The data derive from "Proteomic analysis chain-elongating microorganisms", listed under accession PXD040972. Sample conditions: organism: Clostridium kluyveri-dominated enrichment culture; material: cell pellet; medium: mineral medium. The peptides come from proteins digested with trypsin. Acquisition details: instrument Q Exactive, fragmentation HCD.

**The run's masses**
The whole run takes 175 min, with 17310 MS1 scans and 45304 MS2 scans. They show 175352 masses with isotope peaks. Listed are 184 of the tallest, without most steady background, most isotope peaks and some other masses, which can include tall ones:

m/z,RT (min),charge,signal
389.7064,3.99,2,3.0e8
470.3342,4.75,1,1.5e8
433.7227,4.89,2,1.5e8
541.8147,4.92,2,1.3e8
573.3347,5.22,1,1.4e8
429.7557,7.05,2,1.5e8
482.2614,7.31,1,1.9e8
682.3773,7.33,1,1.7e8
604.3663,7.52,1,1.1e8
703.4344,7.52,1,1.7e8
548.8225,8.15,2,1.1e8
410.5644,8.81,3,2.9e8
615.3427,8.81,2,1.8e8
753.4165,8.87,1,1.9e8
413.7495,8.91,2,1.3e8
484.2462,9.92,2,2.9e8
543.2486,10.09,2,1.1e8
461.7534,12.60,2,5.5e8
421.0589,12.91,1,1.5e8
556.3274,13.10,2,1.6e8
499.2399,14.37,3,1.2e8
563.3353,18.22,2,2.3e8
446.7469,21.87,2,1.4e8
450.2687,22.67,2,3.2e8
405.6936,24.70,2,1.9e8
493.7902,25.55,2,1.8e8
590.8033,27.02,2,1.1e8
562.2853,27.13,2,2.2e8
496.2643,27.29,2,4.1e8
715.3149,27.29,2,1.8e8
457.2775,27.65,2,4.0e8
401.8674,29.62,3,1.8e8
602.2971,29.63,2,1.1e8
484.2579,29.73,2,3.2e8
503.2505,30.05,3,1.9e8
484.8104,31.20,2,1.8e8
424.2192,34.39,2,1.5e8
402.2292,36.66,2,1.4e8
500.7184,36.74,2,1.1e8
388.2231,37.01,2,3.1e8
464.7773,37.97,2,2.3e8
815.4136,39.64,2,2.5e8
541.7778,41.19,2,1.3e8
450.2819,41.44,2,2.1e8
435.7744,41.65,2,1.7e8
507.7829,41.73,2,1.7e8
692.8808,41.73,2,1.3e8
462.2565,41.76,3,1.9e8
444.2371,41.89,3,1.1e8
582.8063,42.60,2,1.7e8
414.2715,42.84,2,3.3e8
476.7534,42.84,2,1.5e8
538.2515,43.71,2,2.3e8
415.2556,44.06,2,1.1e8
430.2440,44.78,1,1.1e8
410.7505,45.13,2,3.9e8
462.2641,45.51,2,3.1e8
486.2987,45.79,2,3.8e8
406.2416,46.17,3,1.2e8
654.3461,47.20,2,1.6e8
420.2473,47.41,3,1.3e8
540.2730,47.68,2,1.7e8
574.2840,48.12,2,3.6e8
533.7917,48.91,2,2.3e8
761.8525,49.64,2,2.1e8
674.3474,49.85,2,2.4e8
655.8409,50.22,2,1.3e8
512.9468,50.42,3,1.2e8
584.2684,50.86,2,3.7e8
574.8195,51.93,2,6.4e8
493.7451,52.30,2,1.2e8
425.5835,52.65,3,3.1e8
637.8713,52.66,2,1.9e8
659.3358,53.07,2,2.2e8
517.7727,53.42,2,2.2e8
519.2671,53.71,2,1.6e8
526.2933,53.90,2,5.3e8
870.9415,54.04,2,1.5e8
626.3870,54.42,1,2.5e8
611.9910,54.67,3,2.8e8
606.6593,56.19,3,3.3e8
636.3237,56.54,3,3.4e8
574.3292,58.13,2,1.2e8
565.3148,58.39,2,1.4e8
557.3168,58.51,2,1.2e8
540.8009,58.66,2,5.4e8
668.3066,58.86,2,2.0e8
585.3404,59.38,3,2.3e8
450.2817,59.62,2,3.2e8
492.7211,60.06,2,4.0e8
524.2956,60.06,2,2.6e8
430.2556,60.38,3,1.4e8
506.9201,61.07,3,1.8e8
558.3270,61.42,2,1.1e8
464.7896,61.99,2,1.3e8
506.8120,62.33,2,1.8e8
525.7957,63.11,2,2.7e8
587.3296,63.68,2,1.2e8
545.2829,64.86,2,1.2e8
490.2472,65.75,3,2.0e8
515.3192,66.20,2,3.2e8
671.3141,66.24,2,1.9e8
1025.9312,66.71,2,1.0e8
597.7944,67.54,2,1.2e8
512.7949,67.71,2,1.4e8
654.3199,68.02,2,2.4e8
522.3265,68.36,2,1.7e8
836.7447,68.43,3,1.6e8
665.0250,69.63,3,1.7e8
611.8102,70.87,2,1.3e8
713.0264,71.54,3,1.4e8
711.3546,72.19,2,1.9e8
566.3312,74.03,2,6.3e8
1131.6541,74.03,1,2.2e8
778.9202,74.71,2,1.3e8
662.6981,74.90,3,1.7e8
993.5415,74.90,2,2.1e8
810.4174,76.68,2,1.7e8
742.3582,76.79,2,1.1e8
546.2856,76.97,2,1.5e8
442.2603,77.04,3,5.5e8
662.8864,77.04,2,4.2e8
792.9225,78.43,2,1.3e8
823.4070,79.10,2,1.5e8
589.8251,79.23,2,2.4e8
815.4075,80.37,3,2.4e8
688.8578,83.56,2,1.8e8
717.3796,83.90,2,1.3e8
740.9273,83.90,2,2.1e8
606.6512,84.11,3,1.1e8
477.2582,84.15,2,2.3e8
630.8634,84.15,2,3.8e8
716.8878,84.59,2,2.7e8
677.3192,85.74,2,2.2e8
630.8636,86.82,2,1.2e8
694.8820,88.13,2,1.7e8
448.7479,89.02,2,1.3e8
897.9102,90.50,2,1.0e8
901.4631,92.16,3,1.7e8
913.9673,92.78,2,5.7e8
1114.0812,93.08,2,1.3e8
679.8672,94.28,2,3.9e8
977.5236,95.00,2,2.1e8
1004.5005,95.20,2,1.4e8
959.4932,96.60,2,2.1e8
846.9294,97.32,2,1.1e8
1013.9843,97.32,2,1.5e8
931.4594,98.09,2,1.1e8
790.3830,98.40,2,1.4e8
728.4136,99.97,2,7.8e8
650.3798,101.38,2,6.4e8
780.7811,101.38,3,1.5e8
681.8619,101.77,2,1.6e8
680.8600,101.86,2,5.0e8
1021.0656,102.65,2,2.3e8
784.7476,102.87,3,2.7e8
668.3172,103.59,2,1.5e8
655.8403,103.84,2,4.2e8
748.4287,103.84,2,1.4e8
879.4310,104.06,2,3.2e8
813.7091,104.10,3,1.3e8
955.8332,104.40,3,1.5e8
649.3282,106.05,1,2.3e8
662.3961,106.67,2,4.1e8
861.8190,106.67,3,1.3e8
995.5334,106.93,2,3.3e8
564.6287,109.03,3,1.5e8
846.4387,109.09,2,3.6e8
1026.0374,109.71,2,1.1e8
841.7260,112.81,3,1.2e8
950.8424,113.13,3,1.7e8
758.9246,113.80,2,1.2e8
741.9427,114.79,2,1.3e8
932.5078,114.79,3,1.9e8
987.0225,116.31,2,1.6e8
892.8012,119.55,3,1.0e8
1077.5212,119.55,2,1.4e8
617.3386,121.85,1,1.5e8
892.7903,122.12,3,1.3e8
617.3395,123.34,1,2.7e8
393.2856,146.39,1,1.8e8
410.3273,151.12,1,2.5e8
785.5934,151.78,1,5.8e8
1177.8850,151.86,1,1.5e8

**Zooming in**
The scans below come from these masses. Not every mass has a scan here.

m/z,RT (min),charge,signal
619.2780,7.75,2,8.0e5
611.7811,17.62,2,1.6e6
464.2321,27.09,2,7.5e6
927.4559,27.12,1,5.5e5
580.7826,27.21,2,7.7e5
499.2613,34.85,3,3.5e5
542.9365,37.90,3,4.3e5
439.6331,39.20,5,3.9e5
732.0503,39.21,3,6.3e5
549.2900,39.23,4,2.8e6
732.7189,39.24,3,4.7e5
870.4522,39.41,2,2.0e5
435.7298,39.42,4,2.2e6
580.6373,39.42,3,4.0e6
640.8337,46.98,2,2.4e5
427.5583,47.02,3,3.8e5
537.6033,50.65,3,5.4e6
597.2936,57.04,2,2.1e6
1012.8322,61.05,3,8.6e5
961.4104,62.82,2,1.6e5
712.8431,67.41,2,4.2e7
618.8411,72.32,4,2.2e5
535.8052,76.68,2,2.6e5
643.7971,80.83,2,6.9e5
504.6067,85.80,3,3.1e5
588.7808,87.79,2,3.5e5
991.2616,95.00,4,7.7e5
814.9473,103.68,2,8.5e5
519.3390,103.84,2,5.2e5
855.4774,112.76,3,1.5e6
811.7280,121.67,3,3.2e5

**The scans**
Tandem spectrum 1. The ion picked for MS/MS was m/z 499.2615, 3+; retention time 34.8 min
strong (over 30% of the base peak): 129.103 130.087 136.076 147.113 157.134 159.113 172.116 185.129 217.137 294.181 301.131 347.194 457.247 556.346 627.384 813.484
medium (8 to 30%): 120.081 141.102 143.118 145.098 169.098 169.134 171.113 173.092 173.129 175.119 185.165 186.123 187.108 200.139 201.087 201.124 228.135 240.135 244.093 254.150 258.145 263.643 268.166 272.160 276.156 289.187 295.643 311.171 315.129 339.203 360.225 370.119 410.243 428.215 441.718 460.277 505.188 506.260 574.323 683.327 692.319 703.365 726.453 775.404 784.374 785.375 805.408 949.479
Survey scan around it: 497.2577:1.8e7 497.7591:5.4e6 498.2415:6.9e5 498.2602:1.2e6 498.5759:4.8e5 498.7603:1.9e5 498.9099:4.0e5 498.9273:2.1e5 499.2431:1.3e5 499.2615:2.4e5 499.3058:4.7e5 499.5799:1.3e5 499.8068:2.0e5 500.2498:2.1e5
Peptide candidates:
#1 MIVTTTNC[+57.0215]IEGKK with an M+1 precursor (possible)
Explained peaks: 129.103 is y1-H2O | 130.087 is y1-NH3 | 147.113 is y1 | 217.137 is a2 | 556.346 is y5-H2O | 949.479 is y8

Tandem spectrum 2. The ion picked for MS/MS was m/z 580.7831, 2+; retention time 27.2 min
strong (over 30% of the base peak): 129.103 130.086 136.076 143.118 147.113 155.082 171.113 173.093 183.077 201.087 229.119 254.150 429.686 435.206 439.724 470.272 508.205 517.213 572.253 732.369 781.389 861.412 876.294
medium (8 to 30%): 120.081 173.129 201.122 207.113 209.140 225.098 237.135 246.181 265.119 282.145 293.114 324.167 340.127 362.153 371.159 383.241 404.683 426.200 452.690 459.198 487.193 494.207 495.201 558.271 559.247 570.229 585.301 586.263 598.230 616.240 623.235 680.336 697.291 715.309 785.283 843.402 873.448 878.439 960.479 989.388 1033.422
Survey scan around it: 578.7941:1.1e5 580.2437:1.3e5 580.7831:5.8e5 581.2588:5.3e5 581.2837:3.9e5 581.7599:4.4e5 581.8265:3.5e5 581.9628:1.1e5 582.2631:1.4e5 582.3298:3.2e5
Peptide candidates:
#1 EAVEFDSHVK (confident)
Explained peaks: 120.081 is Imm-F | 129.103 is y1-H2O | 130.086 is y1-NH3 | 147.113 is y1 | 173.093 is a2 | 183.077 is b2-H2O | 201.087 is b2 | 246.181 is y2 | 282.145 is b3-H2O | 324.167 is int SHV | 340.127 is int DSH | 383.241 is y3 | 470.272 is y4 | 487.193 is int FDSH | 585.301 is y5 | 732.369 is y6 | 843.402 is y7-H2O | 861.412 is y7 | 960.479 is y8

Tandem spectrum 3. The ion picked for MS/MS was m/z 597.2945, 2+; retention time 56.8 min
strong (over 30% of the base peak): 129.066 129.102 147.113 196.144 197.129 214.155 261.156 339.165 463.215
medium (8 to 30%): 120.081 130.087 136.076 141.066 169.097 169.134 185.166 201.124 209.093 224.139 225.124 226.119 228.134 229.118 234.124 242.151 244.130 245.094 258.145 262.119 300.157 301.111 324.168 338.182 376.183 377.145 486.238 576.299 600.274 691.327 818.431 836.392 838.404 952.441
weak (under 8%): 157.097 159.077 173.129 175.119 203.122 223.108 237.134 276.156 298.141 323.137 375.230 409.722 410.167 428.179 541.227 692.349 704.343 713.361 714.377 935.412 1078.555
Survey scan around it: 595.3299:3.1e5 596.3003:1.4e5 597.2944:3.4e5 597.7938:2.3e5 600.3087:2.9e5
Peptide candidates:
#1 QINFDISDNK (confident)
Explained peaks: 120.081 is Imm-F | 129.102 is y1-H2O | 130.087 is y1-NH3 | 147.113 is y1 | 173.129 is int IS-CO | 201.124 is int IS | 214.155 is a2 | 224.139 is b2-H2O | 225.124 is b2-NH3 | 228.134 is int IN | 229.118 is int DI | 234.124 is int NF-CO | 242.151 is b2 | 244.130 is y2-NH3 | 261.156 is y2 | 262.119 is int NF | 338.182 is b3-H2O | 339.165 is b3-NH3 | 376.183 is y3 | 377.145 is int NFD | 463.215 is y4 | 486.238 is b4-NH3 | 576.299 is y5 | 600.274 is b5-H2O | 691.327 is y6 | 713.361 is b6-H2O | 935.412 is y8-NH3 | 952.441 is y8

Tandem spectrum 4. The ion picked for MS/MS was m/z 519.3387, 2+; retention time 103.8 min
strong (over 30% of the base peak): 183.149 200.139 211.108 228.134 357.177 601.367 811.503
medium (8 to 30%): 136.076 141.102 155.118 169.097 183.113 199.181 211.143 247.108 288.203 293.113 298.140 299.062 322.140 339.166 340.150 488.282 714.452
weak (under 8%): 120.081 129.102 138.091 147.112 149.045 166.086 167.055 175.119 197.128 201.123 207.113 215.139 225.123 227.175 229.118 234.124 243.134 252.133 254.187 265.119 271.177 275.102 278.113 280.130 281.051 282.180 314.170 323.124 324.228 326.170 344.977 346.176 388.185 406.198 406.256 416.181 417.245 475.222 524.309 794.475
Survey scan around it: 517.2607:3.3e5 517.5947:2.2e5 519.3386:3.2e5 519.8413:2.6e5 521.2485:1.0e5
Peptide candidates:
#1 IIPLLAELR (confident)
Explained peaks: 175.119 is y1 | 199.181 is a2 | 227.175 is b2 | 271.177 is y2-NH3 | 288.203 is y2 | 314.170 is int LAE | 324.228 is b3 | 406.256 is y7++ | 417.245 is y3 | 488.282 is y4 | 524.309 is int PLLAE | 601.367 is y5 | 714.452 is y6 | 794.475 is y7-NH3 | 811.503 is y7

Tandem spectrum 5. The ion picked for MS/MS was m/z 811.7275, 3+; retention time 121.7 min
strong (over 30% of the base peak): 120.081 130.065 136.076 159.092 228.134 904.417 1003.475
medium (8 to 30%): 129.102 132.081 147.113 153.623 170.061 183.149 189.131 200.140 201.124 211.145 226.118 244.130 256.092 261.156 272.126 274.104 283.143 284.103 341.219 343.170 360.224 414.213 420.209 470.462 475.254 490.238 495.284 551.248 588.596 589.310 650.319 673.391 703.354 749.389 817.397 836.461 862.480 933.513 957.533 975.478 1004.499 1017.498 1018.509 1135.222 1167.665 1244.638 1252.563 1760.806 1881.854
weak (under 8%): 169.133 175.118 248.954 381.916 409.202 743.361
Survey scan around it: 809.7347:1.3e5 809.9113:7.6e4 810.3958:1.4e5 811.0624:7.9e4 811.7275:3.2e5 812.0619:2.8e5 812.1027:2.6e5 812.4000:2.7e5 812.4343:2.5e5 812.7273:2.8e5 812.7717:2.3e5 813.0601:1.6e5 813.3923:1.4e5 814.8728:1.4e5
Peptide candidates:
#1 RADFVNNWWNLINWEDVNK (confident)
Explained peaks: 120.081 is Imm-F | 129.102 is y1-H2O | 147.113 is y1 | 159.092 is Imm-W | 244.130 is y2-NH3 | 261.156 is y2 | 341.219 is int NLI | 343.170 is b3 | 360.224 is y3 | 409.202 is b7++ | 414.213 is int WNL | 475.254 is y4 | 490.238 is b4 | 589.310 is b5 | 703.354 is b6 | 817.397 is b7 | 904.417 is y7 | 975.478 is a8 | 1003.475 is b8 | 1017.498 is y8 | 1018.509 is y8 isotope | 1244.638 is y10

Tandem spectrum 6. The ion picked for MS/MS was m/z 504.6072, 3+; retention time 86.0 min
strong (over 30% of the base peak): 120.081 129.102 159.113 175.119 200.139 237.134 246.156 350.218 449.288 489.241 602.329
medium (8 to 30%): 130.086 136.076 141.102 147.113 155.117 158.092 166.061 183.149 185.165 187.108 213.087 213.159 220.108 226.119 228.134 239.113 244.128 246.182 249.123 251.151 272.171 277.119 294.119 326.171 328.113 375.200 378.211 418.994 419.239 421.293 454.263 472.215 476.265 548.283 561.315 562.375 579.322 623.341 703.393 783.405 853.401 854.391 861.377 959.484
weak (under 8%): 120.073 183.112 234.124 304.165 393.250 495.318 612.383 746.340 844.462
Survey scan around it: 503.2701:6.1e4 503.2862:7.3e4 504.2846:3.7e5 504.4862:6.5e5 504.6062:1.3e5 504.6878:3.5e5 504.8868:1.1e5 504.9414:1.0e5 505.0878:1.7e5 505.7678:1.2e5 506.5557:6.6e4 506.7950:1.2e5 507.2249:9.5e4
Peptide candidates:
#1 VHLVLPDDTEFVK (confident)
Explained peaks: 120.081 is Imm-F | 129.102 is y1-H2O | 130.086 is y1-NH3 | 147.113 is y1 | 237.134 is b2 | 246.182 is y2 | 326.171 is int LPD | 328.113 is int PDD | 350.218 is b3 | 393.250 is y3 | 421.293 is a4 | 449.288 is b4 | 562.375 is b5 | 623.341 is y5 | 853.401 is y7

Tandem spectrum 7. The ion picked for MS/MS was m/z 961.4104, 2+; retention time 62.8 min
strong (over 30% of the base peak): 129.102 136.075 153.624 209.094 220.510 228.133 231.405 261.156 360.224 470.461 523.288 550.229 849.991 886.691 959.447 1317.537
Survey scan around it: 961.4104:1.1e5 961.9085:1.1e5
Peptide candidates:
#1 MDSGTLNDEGSYEYVNK (probable)
Explained peaks: 129.102 is y1-H2O | 136.075 is Imm-Y | 228.133 is int LN | 261.156 is y2 | 360.224 is y3 | 523.288 is y4 | 959.447 is y8

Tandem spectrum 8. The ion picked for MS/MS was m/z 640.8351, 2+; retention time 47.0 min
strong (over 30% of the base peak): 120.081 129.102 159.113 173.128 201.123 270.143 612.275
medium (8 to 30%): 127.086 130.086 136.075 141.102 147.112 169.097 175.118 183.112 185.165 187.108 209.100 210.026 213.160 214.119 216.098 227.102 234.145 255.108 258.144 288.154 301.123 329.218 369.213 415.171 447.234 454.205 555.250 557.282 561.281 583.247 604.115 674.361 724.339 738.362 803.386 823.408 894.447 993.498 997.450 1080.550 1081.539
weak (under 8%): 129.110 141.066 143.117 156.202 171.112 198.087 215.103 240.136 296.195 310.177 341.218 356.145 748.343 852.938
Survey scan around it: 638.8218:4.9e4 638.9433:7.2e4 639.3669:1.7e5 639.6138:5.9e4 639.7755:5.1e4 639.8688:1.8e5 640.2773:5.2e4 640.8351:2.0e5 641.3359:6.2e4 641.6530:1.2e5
Peptide candidates:
#1 SLSVAVYNHYK (confident)
Explained peaks: 129.102 is y1-H2O | 130.086 is y1-NH3 | 136.075 is Imm-Y | 147.112 is y1 | 173.128 is a2 | 183.112 is b2-H2O | 201.123 is b2 | 240.136 is int SVA-H2O | 258.144 is int SVA | 270.143 is b3-H2O | 288.154 is b3 | 310.177 is y2 | 369.213 is b4-H2O | 415.171 is int YNH | 447.234 is y3 | 561.281 is y4 | 724.339 is y5 | 823.408 is y6 | 894.447 is y7 | 1080.550 is y9

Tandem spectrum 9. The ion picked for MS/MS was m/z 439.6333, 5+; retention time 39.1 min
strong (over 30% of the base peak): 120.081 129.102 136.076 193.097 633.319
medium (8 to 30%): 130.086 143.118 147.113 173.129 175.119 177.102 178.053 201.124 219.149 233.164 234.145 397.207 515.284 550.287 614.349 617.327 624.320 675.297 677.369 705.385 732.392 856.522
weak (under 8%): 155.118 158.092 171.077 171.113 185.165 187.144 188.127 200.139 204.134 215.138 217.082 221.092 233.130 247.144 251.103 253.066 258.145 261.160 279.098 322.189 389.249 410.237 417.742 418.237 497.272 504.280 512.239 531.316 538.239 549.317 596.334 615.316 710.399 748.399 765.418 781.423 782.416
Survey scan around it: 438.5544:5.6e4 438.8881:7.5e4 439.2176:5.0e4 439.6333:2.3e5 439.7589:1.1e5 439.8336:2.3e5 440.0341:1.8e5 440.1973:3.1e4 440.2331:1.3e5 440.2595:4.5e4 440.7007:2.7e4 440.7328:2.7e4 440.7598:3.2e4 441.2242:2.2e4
Peptide candidates:
#1 DKTVAVLGYGSQGHAHAQNLK (probable)
Explained peaks: 129.102 is y1-H2O | 130.086 is y1-NH3 | 136.076 is Imm-Y | 147.113 is y1 | 258.145 is b5++ | 497.272 is b5-H2O | 515.284 is b5 | 596.334 is b6-H2O | 614.349 is b6 | 615.316 is y12-H2O++ | 617.327 is y18+++ | 624.320 is y12++ | 710.399 is y6 | 781.423 is y7

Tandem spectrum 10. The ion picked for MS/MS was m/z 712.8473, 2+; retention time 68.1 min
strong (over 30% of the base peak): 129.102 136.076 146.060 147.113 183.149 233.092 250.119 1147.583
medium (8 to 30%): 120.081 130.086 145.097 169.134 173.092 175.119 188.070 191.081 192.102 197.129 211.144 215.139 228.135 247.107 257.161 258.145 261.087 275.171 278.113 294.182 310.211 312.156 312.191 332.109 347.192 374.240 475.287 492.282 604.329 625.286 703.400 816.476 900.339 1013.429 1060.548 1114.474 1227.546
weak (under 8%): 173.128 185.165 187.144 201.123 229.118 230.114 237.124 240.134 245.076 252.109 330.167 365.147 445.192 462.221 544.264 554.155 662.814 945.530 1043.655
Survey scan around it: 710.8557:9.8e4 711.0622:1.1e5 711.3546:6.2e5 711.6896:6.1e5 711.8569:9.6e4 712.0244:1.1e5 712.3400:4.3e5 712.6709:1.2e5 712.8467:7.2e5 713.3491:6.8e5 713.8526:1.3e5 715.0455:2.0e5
Peptide candidates:
#1 NYSDEIVETVQK (confident)
Explained peaks: 129.102 is y1-H2O | 130.086 is y1-NH3 | 136.076 is Imm-Y | 147.113 is y1 | 173.128 is int TV-CO | 201.123 is int TV | 228.135 is int VQ | 229.118 is int VE | 245.076 is int DE | 250.119 is a2 | 257.161 is y2-H2O | 258.145 is y2-NH3 | 261.087 is b2-NH3 | 275.171 is y2 | 278.113 is b2 | 312.156 is int VET-H2O | 330.167 is int VET | 332.109 is int SDE | 365.147 is b3 | 374.240 is y3 | 445.192 is int SDEI | 475.287 is y4 | 604.329 is y5 | 703.400 is y6 | 816.476 is y7 | 945.530 is y8 | 1060.548 is y9 | 1147.583 is y10

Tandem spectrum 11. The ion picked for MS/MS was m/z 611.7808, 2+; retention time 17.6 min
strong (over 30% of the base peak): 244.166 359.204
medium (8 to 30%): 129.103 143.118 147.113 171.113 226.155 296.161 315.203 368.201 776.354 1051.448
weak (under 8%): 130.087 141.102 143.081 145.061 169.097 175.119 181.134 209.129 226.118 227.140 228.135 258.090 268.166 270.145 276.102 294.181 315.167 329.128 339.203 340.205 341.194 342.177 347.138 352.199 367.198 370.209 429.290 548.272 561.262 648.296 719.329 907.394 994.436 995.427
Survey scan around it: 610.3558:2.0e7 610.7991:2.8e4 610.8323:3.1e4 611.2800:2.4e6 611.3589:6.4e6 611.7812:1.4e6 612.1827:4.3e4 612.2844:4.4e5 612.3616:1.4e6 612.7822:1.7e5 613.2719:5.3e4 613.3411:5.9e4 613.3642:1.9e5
Peptide candidates:
#1 AVGSMGASSDPSR with an M+1 precursor (confident)
Explained peaks: 143.118 is a2 | 171.113 is b2 | 175.119 is y1 | 228.135 is b3 | 258.090 is int GSM-H2O | 276.102 is int GSM | 315.167 is b4 | 341.194 is y3-H2O | 342.177 is y3-NH3 | 347.138 is int SMGA | 359.204 is y3 | 561.262 is y5 | 648.296 is y6 | 719.329 is y7 | 776.354 is y8 | 907.394 is y9 | 1051.448 is y11

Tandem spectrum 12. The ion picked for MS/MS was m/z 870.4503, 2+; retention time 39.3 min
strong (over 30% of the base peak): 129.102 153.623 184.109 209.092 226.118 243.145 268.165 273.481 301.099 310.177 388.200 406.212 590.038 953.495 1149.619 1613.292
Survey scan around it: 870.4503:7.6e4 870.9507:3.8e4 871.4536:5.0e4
Peptide candidates:
#1 NKYNAPVAISEKDYK (probable)
Explained peaks: 129.102 is y1-H2O | 226.118 is b2-NH3 | 243.145 is b2 | 268.165 is int APV | 310.177 is y2 | 388.200 is b3-H2O | 406.212 is b3 | 953.495 is y8 | 1149.619 is y10

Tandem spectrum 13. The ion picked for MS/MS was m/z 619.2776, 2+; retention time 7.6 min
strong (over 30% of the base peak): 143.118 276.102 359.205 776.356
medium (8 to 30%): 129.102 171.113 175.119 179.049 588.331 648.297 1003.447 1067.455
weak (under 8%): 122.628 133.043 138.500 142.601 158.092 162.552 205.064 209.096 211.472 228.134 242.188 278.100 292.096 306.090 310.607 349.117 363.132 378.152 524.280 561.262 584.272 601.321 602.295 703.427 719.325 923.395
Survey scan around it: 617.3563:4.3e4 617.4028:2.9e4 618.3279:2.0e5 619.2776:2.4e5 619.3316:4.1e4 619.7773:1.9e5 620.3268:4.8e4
Peptide candidates:
#1 AVGSM[+15.9949]GASSDPSR (confident)
Explained peaks: 143.118 is a2 | 158.092 is y1-NH3 | 171.113 is b2 | 175.119 is y1 | 205.064 is int M[+15.9949]G | 228.134 is b3 | 276.102 is int M[+15.9949]GA | 292.096 is int GSM[+15.9949] | 349.117 is int GSM[+15.9949]G | 359.205 is y3 | 363.132 is int SM[+15.9949]GA | 561.262 is y5 | 648.297 is y6 | 719.325 is y7 | 776.356 is y8 | 923.395 is y9 | 1003.447 is y11-CH4SO | 1067.455 is y11

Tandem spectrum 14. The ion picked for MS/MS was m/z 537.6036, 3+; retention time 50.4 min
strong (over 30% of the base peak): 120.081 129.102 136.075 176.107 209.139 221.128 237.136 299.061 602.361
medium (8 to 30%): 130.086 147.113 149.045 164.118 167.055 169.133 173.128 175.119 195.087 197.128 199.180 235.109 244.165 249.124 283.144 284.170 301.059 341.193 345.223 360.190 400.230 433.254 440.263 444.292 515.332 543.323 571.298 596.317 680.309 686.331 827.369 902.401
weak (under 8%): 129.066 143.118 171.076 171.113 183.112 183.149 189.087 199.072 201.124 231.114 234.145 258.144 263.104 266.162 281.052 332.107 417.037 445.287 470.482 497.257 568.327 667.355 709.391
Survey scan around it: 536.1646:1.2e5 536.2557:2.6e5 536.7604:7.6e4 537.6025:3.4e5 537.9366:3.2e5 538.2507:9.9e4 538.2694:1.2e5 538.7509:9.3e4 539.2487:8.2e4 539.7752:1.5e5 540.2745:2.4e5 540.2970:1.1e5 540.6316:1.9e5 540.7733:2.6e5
Peptide candidates:
#1 HVPVYISEDMVGHK (confident)
Explained peaks: 129.102 is y1-H2O | 130.086 is y1-NH3 | 136.075 is Imm-Y | 147.113 is y1 | 209.139 is a2 | 237.136 is b2 | 266.162 is y2-H2O | 284.170 is y2 | 332.107 is int SED | 341.193 is y3 | 360.190 is int PVY | 433.254 is b4 | 440.263 is y4 | 568.327 is a5 | 571.298 is y5 | 596.317 is b5 | 686.331 is y6 | 709.391 is b6 | 902.401 is y8

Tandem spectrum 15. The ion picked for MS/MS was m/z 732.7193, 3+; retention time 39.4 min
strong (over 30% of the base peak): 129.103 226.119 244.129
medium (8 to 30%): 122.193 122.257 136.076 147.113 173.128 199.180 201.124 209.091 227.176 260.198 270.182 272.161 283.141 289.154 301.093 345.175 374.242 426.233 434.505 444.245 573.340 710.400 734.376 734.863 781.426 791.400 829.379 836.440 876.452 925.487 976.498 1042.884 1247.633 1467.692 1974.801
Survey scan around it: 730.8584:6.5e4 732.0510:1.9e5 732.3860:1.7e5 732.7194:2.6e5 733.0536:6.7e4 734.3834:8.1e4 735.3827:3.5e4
Peptide candidates:
#1 DKTVAVLGYGSQGHAHAQNLK with an M+2 precursor (probable)
Explained peaks: 129.103 is y1-H2O | 136.076 is Imm-Y | 147.113 is y1 | 173.128 is int TV-CO | 201.124 is int TV | 226.119 is b2-H2O | 244.129 is b2 | 260.198 is y2 | 270.182 is int VAV | 272.161 is int TVA | 345.175 is b3 | 374.242 is y3 | 426.233 is b4-H2O | 444.245 is b4 | 573.340 is y5 | 710.400 is y6 | 734.376 is b15-NH3++ | 781.426 is y7 | 925.487 is y18++ | 1247.633 is y12 | 1467.692 is y14

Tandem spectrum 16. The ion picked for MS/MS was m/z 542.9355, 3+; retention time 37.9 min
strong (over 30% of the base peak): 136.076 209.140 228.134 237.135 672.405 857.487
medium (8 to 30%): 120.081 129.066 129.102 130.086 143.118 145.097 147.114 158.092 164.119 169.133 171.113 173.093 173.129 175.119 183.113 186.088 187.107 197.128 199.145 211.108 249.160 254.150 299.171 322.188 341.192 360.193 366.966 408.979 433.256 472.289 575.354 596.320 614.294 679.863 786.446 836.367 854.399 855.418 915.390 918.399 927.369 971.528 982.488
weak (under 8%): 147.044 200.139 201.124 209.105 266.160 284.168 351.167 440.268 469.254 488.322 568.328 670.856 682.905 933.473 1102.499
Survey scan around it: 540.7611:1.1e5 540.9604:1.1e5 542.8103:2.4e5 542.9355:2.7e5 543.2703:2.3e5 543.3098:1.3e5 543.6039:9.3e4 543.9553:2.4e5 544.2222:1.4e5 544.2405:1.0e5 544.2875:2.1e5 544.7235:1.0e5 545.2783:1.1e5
Compared with scan 14, this peptide measures about 16.00 Da heavier. Recurring here: scan 14's b2, b4, b5, y1, y2, y3 and y4. Shifted by that mass: scan 14's y8 to 918.399.
Peptide candidates:
#1 HVPVYISEDM[+15.9949]VGHK (confident)
Explained peaks: 129.102 is y1-H2O | 130.086 is y1-NH3 | 136.076 is Imm-Y | 147.114 is y1 | 209.140 is a2 | 237.135 is b2 | 266.160 is y2-H2O | 284.168 is y2 | 341.192 is y3 | 360.193 is int PVY | 433.256 is b4 | 440.268 is y4 | 568.328 is a5 | 596.320 is b5 | 854.399 is y8-CH4SO | 918.399 is y8

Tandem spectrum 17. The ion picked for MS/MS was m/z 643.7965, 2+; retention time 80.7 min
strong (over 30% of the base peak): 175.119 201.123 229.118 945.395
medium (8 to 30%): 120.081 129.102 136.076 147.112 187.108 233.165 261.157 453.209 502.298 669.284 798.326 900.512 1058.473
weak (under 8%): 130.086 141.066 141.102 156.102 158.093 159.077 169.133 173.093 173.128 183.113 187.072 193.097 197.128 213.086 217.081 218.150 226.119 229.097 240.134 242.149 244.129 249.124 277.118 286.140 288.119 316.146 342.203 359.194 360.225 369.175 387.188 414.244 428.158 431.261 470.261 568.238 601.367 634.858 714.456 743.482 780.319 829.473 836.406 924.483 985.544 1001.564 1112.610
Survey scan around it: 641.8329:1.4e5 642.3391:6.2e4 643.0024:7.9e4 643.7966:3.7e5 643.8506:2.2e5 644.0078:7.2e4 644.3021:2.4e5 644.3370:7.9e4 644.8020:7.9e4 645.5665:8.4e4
Peptide candidates:
#1 DIIFETDYDR (confident)
Explained peaks: 120.081 is Imm-F | 136.076 is Imm-Y | 158.093 is y1-NH3 | 175.119 is y1 | 201.123 is a2 | 217.081 is int TD | 229.118 is b2 | 233.165 is int IF-CO | 249.124 is int FE-CO | 261.157 is int IF | 277.118 is int FE | 342.203 is b3 | 453.209 is y3 | 568.238 is y4 | 669.284 is y5 | 780.319 is y6-H2O | 798.326 is y6 | 945.395 is y7 | 1058.473 is y8

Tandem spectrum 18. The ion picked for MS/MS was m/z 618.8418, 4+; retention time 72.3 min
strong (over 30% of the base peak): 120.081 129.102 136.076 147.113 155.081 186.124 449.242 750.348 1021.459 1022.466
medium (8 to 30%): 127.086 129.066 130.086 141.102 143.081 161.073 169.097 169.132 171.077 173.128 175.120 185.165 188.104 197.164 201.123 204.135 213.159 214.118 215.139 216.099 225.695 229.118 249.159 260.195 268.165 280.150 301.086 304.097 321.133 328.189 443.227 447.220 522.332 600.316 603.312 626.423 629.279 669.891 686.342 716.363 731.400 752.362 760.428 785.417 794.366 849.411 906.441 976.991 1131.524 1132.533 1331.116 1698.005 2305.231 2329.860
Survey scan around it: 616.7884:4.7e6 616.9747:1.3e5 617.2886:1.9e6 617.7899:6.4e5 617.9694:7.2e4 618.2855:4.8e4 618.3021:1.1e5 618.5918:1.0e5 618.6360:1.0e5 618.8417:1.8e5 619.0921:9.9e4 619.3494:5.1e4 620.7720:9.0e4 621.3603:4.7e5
Peptide candidates:
#1 KVIITAPAKEEDITIVM[+15.9949]GVNEGK with an M+1 precursor (probable)
Explained peaks: 129.102 is y1-H2O | 130.086 is y1-NH3 | 147.113 is y1 | 186.124 is y2-H2O | 204.135 is y2 | 447.220 is y4 | 603.312 is y6 | 626.423 is b6 | 686.342 is y7-CH4SO | 750.348 is y7 | 785.417 is y8-CH4SO | 849.411 is y8

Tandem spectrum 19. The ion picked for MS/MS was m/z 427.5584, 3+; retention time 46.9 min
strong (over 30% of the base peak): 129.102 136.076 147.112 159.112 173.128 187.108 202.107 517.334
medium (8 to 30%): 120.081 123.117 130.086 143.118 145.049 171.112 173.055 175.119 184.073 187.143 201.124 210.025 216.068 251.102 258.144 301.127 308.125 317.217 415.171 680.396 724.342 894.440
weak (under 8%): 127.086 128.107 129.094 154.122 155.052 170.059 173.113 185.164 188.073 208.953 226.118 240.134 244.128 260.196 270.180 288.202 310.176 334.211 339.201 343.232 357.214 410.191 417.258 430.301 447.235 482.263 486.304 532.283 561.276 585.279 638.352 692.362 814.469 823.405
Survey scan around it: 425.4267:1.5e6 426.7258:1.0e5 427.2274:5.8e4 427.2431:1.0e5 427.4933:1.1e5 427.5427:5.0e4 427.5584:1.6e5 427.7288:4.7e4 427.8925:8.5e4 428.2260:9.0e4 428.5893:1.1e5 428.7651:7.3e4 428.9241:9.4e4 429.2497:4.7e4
The same neutral mass as scan 8, in a different charge state and at about the same time. The peaks in common include that scan's b2, y1, y2, y3, y4, y5, y6 and y7.
Peptide candidates:
#1 SLSVAVYNHYK (confident)
Explained peaks: 129.102 is y1-H2O | 130.086 is y1-NH3 | 136.076 is Imm-Y | 147.112 is y1 | 173.128 is a2 | 201.124 is b2 | 240.134 is int SVA-H2O | 258.144 is int SVA | 270.180 is int VAV | 310.176 is y2 | 357.214 is int SVAV | 415.171 is int YNH | 447.235 is y3 | 561.276 is y4 | 724.342 is y5 | 823.405 is y6 | 894.440 is y7

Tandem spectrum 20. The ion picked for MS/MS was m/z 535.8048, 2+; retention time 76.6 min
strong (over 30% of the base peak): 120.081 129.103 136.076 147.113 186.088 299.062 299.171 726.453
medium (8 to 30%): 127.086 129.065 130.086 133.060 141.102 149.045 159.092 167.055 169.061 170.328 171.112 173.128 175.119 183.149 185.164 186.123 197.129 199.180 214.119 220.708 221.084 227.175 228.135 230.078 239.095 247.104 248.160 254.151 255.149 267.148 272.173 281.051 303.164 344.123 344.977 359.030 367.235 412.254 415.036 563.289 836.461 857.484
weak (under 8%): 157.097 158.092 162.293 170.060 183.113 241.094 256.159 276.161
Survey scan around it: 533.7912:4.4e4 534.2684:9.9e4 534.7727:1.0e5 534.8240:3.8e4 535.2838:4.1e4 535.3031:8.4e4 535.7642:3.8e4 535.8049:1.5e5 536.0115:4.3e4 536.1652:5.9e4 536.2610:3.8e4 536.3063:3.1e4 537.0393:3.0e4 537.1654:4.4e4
Peptide candidates: no reliable match

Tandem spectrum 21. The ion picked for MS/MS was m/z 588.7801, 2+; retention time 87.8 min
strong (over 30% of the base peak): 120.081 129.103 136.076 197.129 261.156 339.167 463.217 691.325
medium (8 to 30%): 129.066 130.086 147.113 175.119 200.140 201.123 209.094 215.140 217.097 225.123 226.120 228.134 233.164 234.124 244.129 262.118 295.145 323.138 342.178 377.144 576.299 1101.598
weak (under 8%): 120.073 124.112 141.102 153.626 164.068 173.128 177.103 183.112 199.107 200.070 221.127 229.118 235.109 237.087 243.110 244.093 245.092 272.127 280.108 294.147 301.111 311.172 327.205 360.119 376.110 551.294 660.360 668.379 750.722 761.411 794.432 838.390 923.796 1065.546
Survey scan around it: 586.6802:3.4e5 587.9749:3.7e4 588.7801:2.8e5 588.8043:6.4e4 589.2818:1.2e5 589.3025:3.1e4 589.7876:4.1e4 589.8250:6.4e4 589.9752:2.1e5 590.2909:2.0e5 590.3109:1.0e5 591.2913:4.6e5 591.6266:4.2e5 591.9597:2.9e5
Against scan 3, the neutral mass is about 17.03 Da lighter. Recurring here: scan 3's y1, y2, y4, y5 and y6. Moved by the same mass: that scan's b2 to 225.123.
Peptide candidates:
#1 [-17.0265]-QINFDISDNK (confident)
Explained peaks: 120.081 is Imm-F | 129.103 is y1-H2O | 130.086 is y1-NH3 | 147.113 is y1 | 173.128 is int IS-CO | 183.112 is int IS-H2O | 197.129 is a2 | 200.140 is int IN-CO | 201.123 is int IS | 225.123 is b2 | 228.134 is int IN | 229.118 is int DI | 234.124 is int NF-CO | 244.129 is y2-NH3 | 261.156 is y2 | 262.118 is int NF | 311.172 is a3 | 339.167 is b3 | 377.144 is int NFD | 463.217 is y4 | 576.299 is y5 | 691.325 is y6 | 838.390 is y7

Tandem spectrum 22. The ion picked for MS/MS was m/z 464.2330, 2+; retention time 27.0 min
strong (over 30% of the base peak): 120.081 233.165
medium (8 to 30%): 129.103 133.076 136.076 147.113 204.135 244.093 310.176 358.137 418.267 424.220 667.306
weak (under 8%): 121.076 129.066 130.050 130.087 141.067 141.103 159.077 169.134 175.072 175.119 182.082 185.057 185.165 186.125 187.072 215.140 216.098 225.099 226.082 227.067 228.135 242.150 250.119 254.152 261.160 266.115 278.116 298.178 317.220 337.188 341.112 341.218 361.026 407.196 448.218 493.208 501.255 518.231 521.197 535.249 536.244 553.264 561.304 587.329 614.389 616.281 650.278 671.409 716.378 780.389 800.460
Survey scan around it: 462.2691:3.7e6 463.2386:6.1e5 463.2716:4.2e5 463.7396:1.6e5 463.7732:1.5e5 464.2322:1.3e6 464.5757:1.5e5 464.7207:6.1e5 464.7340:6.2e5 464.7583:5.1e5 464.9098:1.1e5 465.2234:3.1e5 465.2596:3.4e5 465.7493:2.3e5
Peptide candidates:
#1 FINENYK (confident)
Explained peaks: 120.081 is Imm-F | 129.103 is y1-H2O | 130.087 is y1-NH3 | 136.076 is Imm-Y | 147.113 is y1 | 216.098 is int NE-CO | 226.082 is int NE-H2O | 228.135 is int IN | 233.165 is a2 | 244.093 is int NE | 250.119 is int NY-CO | 261.160 is b2 | 278.116 is int NY | 310.176 is y2 | 358.137 is int NEN | 407.196 is y3-NH3 | 424.220 is y3 | 521.197 is int NENY | 535.249 is y4-H2O | 553.264 is y4 | 650.278 is y5-NH3 | 667.306 is y5 | 780.389 is y6

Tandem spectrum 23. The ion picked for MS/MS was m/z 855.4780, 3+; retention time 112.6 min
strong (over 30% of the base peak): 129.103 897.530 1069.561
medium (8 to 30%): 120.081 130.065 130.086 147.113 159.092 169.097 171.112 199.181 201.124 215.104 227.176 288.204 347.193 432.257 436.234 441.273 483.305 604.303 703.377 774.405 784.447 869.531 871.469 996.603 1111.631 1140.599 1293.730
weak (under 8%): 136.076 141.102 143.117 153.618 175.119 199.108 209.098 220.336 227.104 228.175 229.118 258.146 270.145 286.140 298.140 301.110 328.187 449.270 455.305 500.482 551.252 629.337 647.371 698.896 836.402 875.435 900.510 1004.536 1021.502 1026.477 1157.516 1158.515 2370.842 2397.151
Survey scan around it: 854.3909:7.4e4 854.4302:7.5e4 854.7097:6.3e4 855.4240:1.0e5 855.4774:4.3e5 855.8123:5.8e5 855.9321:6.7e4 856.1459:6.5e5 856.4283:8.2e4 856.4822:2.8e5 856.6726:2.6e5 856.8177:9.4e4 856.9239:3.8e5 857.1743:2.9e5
Peptide candidates:
#1 RLNVPFGIVDLSLAPTPAVGDSVAR (confident)
Explained peaks: 120.081 is Imm-F | 141.102 is int AP-CO | 143.117 is int GI-CO | 169.097 is int AP | 171.112 is int GI | 175.119 is y1 | 199.108 is int PT | 201.124 is int LS | 215.104 is int VD | 229.118 is int DL | 258.146 is int SVA | 270.145 is int APT | 328.187 is int IVD | 432.257 is y4 | 436.234 is y9++ | 441.273 is int IVDL | 449.270 is b8++ | 483.305 is b4 | 604.303 is y6 | 647.371 is b12-H2O++ | 703.377 is y7 | 774.405 is y8 | 784.447 is b7 | 869.531 is a8 | 871.469 is y9 | 897.530 is b8 | 996.603 is b9 | 1069.561 is y11 | 1111.631 is b10 | 1140.599 is y12 | 1293.730 is b12-H2O

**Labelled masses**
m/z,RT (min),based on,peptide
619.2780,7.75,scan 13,AVGSM[+15.9949]GASSDPSR
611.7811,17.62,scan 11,AVGSMGASSDPSR with an M+1 precursor
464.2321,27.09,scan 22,FINENYK
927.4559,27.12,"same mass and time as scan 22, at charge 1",FINENYK
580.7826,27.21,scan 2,EAVEFDSHVK
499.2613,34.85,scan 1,MIVTTTNC[+57.0215]IEGKK with an M+1 precursor (only a guess)
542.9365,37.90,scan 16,HVPVYISEDM[+15.9949]VGHK
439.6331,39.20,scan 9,DKTVAVLGYGSQGHAHAQNLK
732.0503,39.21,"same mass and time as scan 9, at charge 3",DKTVAVLGYGSQGHAHAQNLK
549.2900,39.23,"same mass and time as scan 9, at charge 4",DKTVAVLGYGSQGHAHAQNLK
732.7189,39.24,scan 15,DKTVAVLGYGSQGHAHAQNLK with an M+2 precursor
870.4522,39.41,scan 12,NKYNAPVAISEKDYK
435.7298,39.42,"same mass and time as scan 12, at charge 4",NKYNAPVAISEKDYK
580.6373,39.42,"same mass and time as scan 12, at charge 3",NKYNAPVAISEKDYK
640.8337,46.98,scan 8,SLSVAVYNHYK
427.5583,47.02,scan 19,SLSVAVYNHYK
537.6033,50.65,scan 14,HVPVYISEDMVGHK
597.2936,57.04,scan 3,QINFDISDNK
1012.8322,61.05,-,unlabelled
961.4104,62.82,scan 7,MDSGTLNDEGSYEYVNK
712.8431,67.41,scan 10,NYSDEIVETVQK
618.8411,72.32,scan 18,KVIITAPAKEEDITIVM[+15.9949]GVNEGK with an M+1 precursor
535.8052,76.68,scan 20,unlabelled
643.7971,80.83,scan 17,DIIFETDYDR
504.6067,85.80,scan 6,VHLVLPDDTEFVK
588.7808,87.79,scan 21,[-17.0265]-QINFDISDNK
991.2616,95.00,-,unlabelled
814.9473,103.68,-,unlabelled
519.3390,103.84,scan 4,IIPLLAELR
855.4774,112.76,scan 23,RLNVPFGIVDLSLAPTPAVGDSVAR
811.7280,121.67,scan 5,RADFVNNWWNLINWEDVNK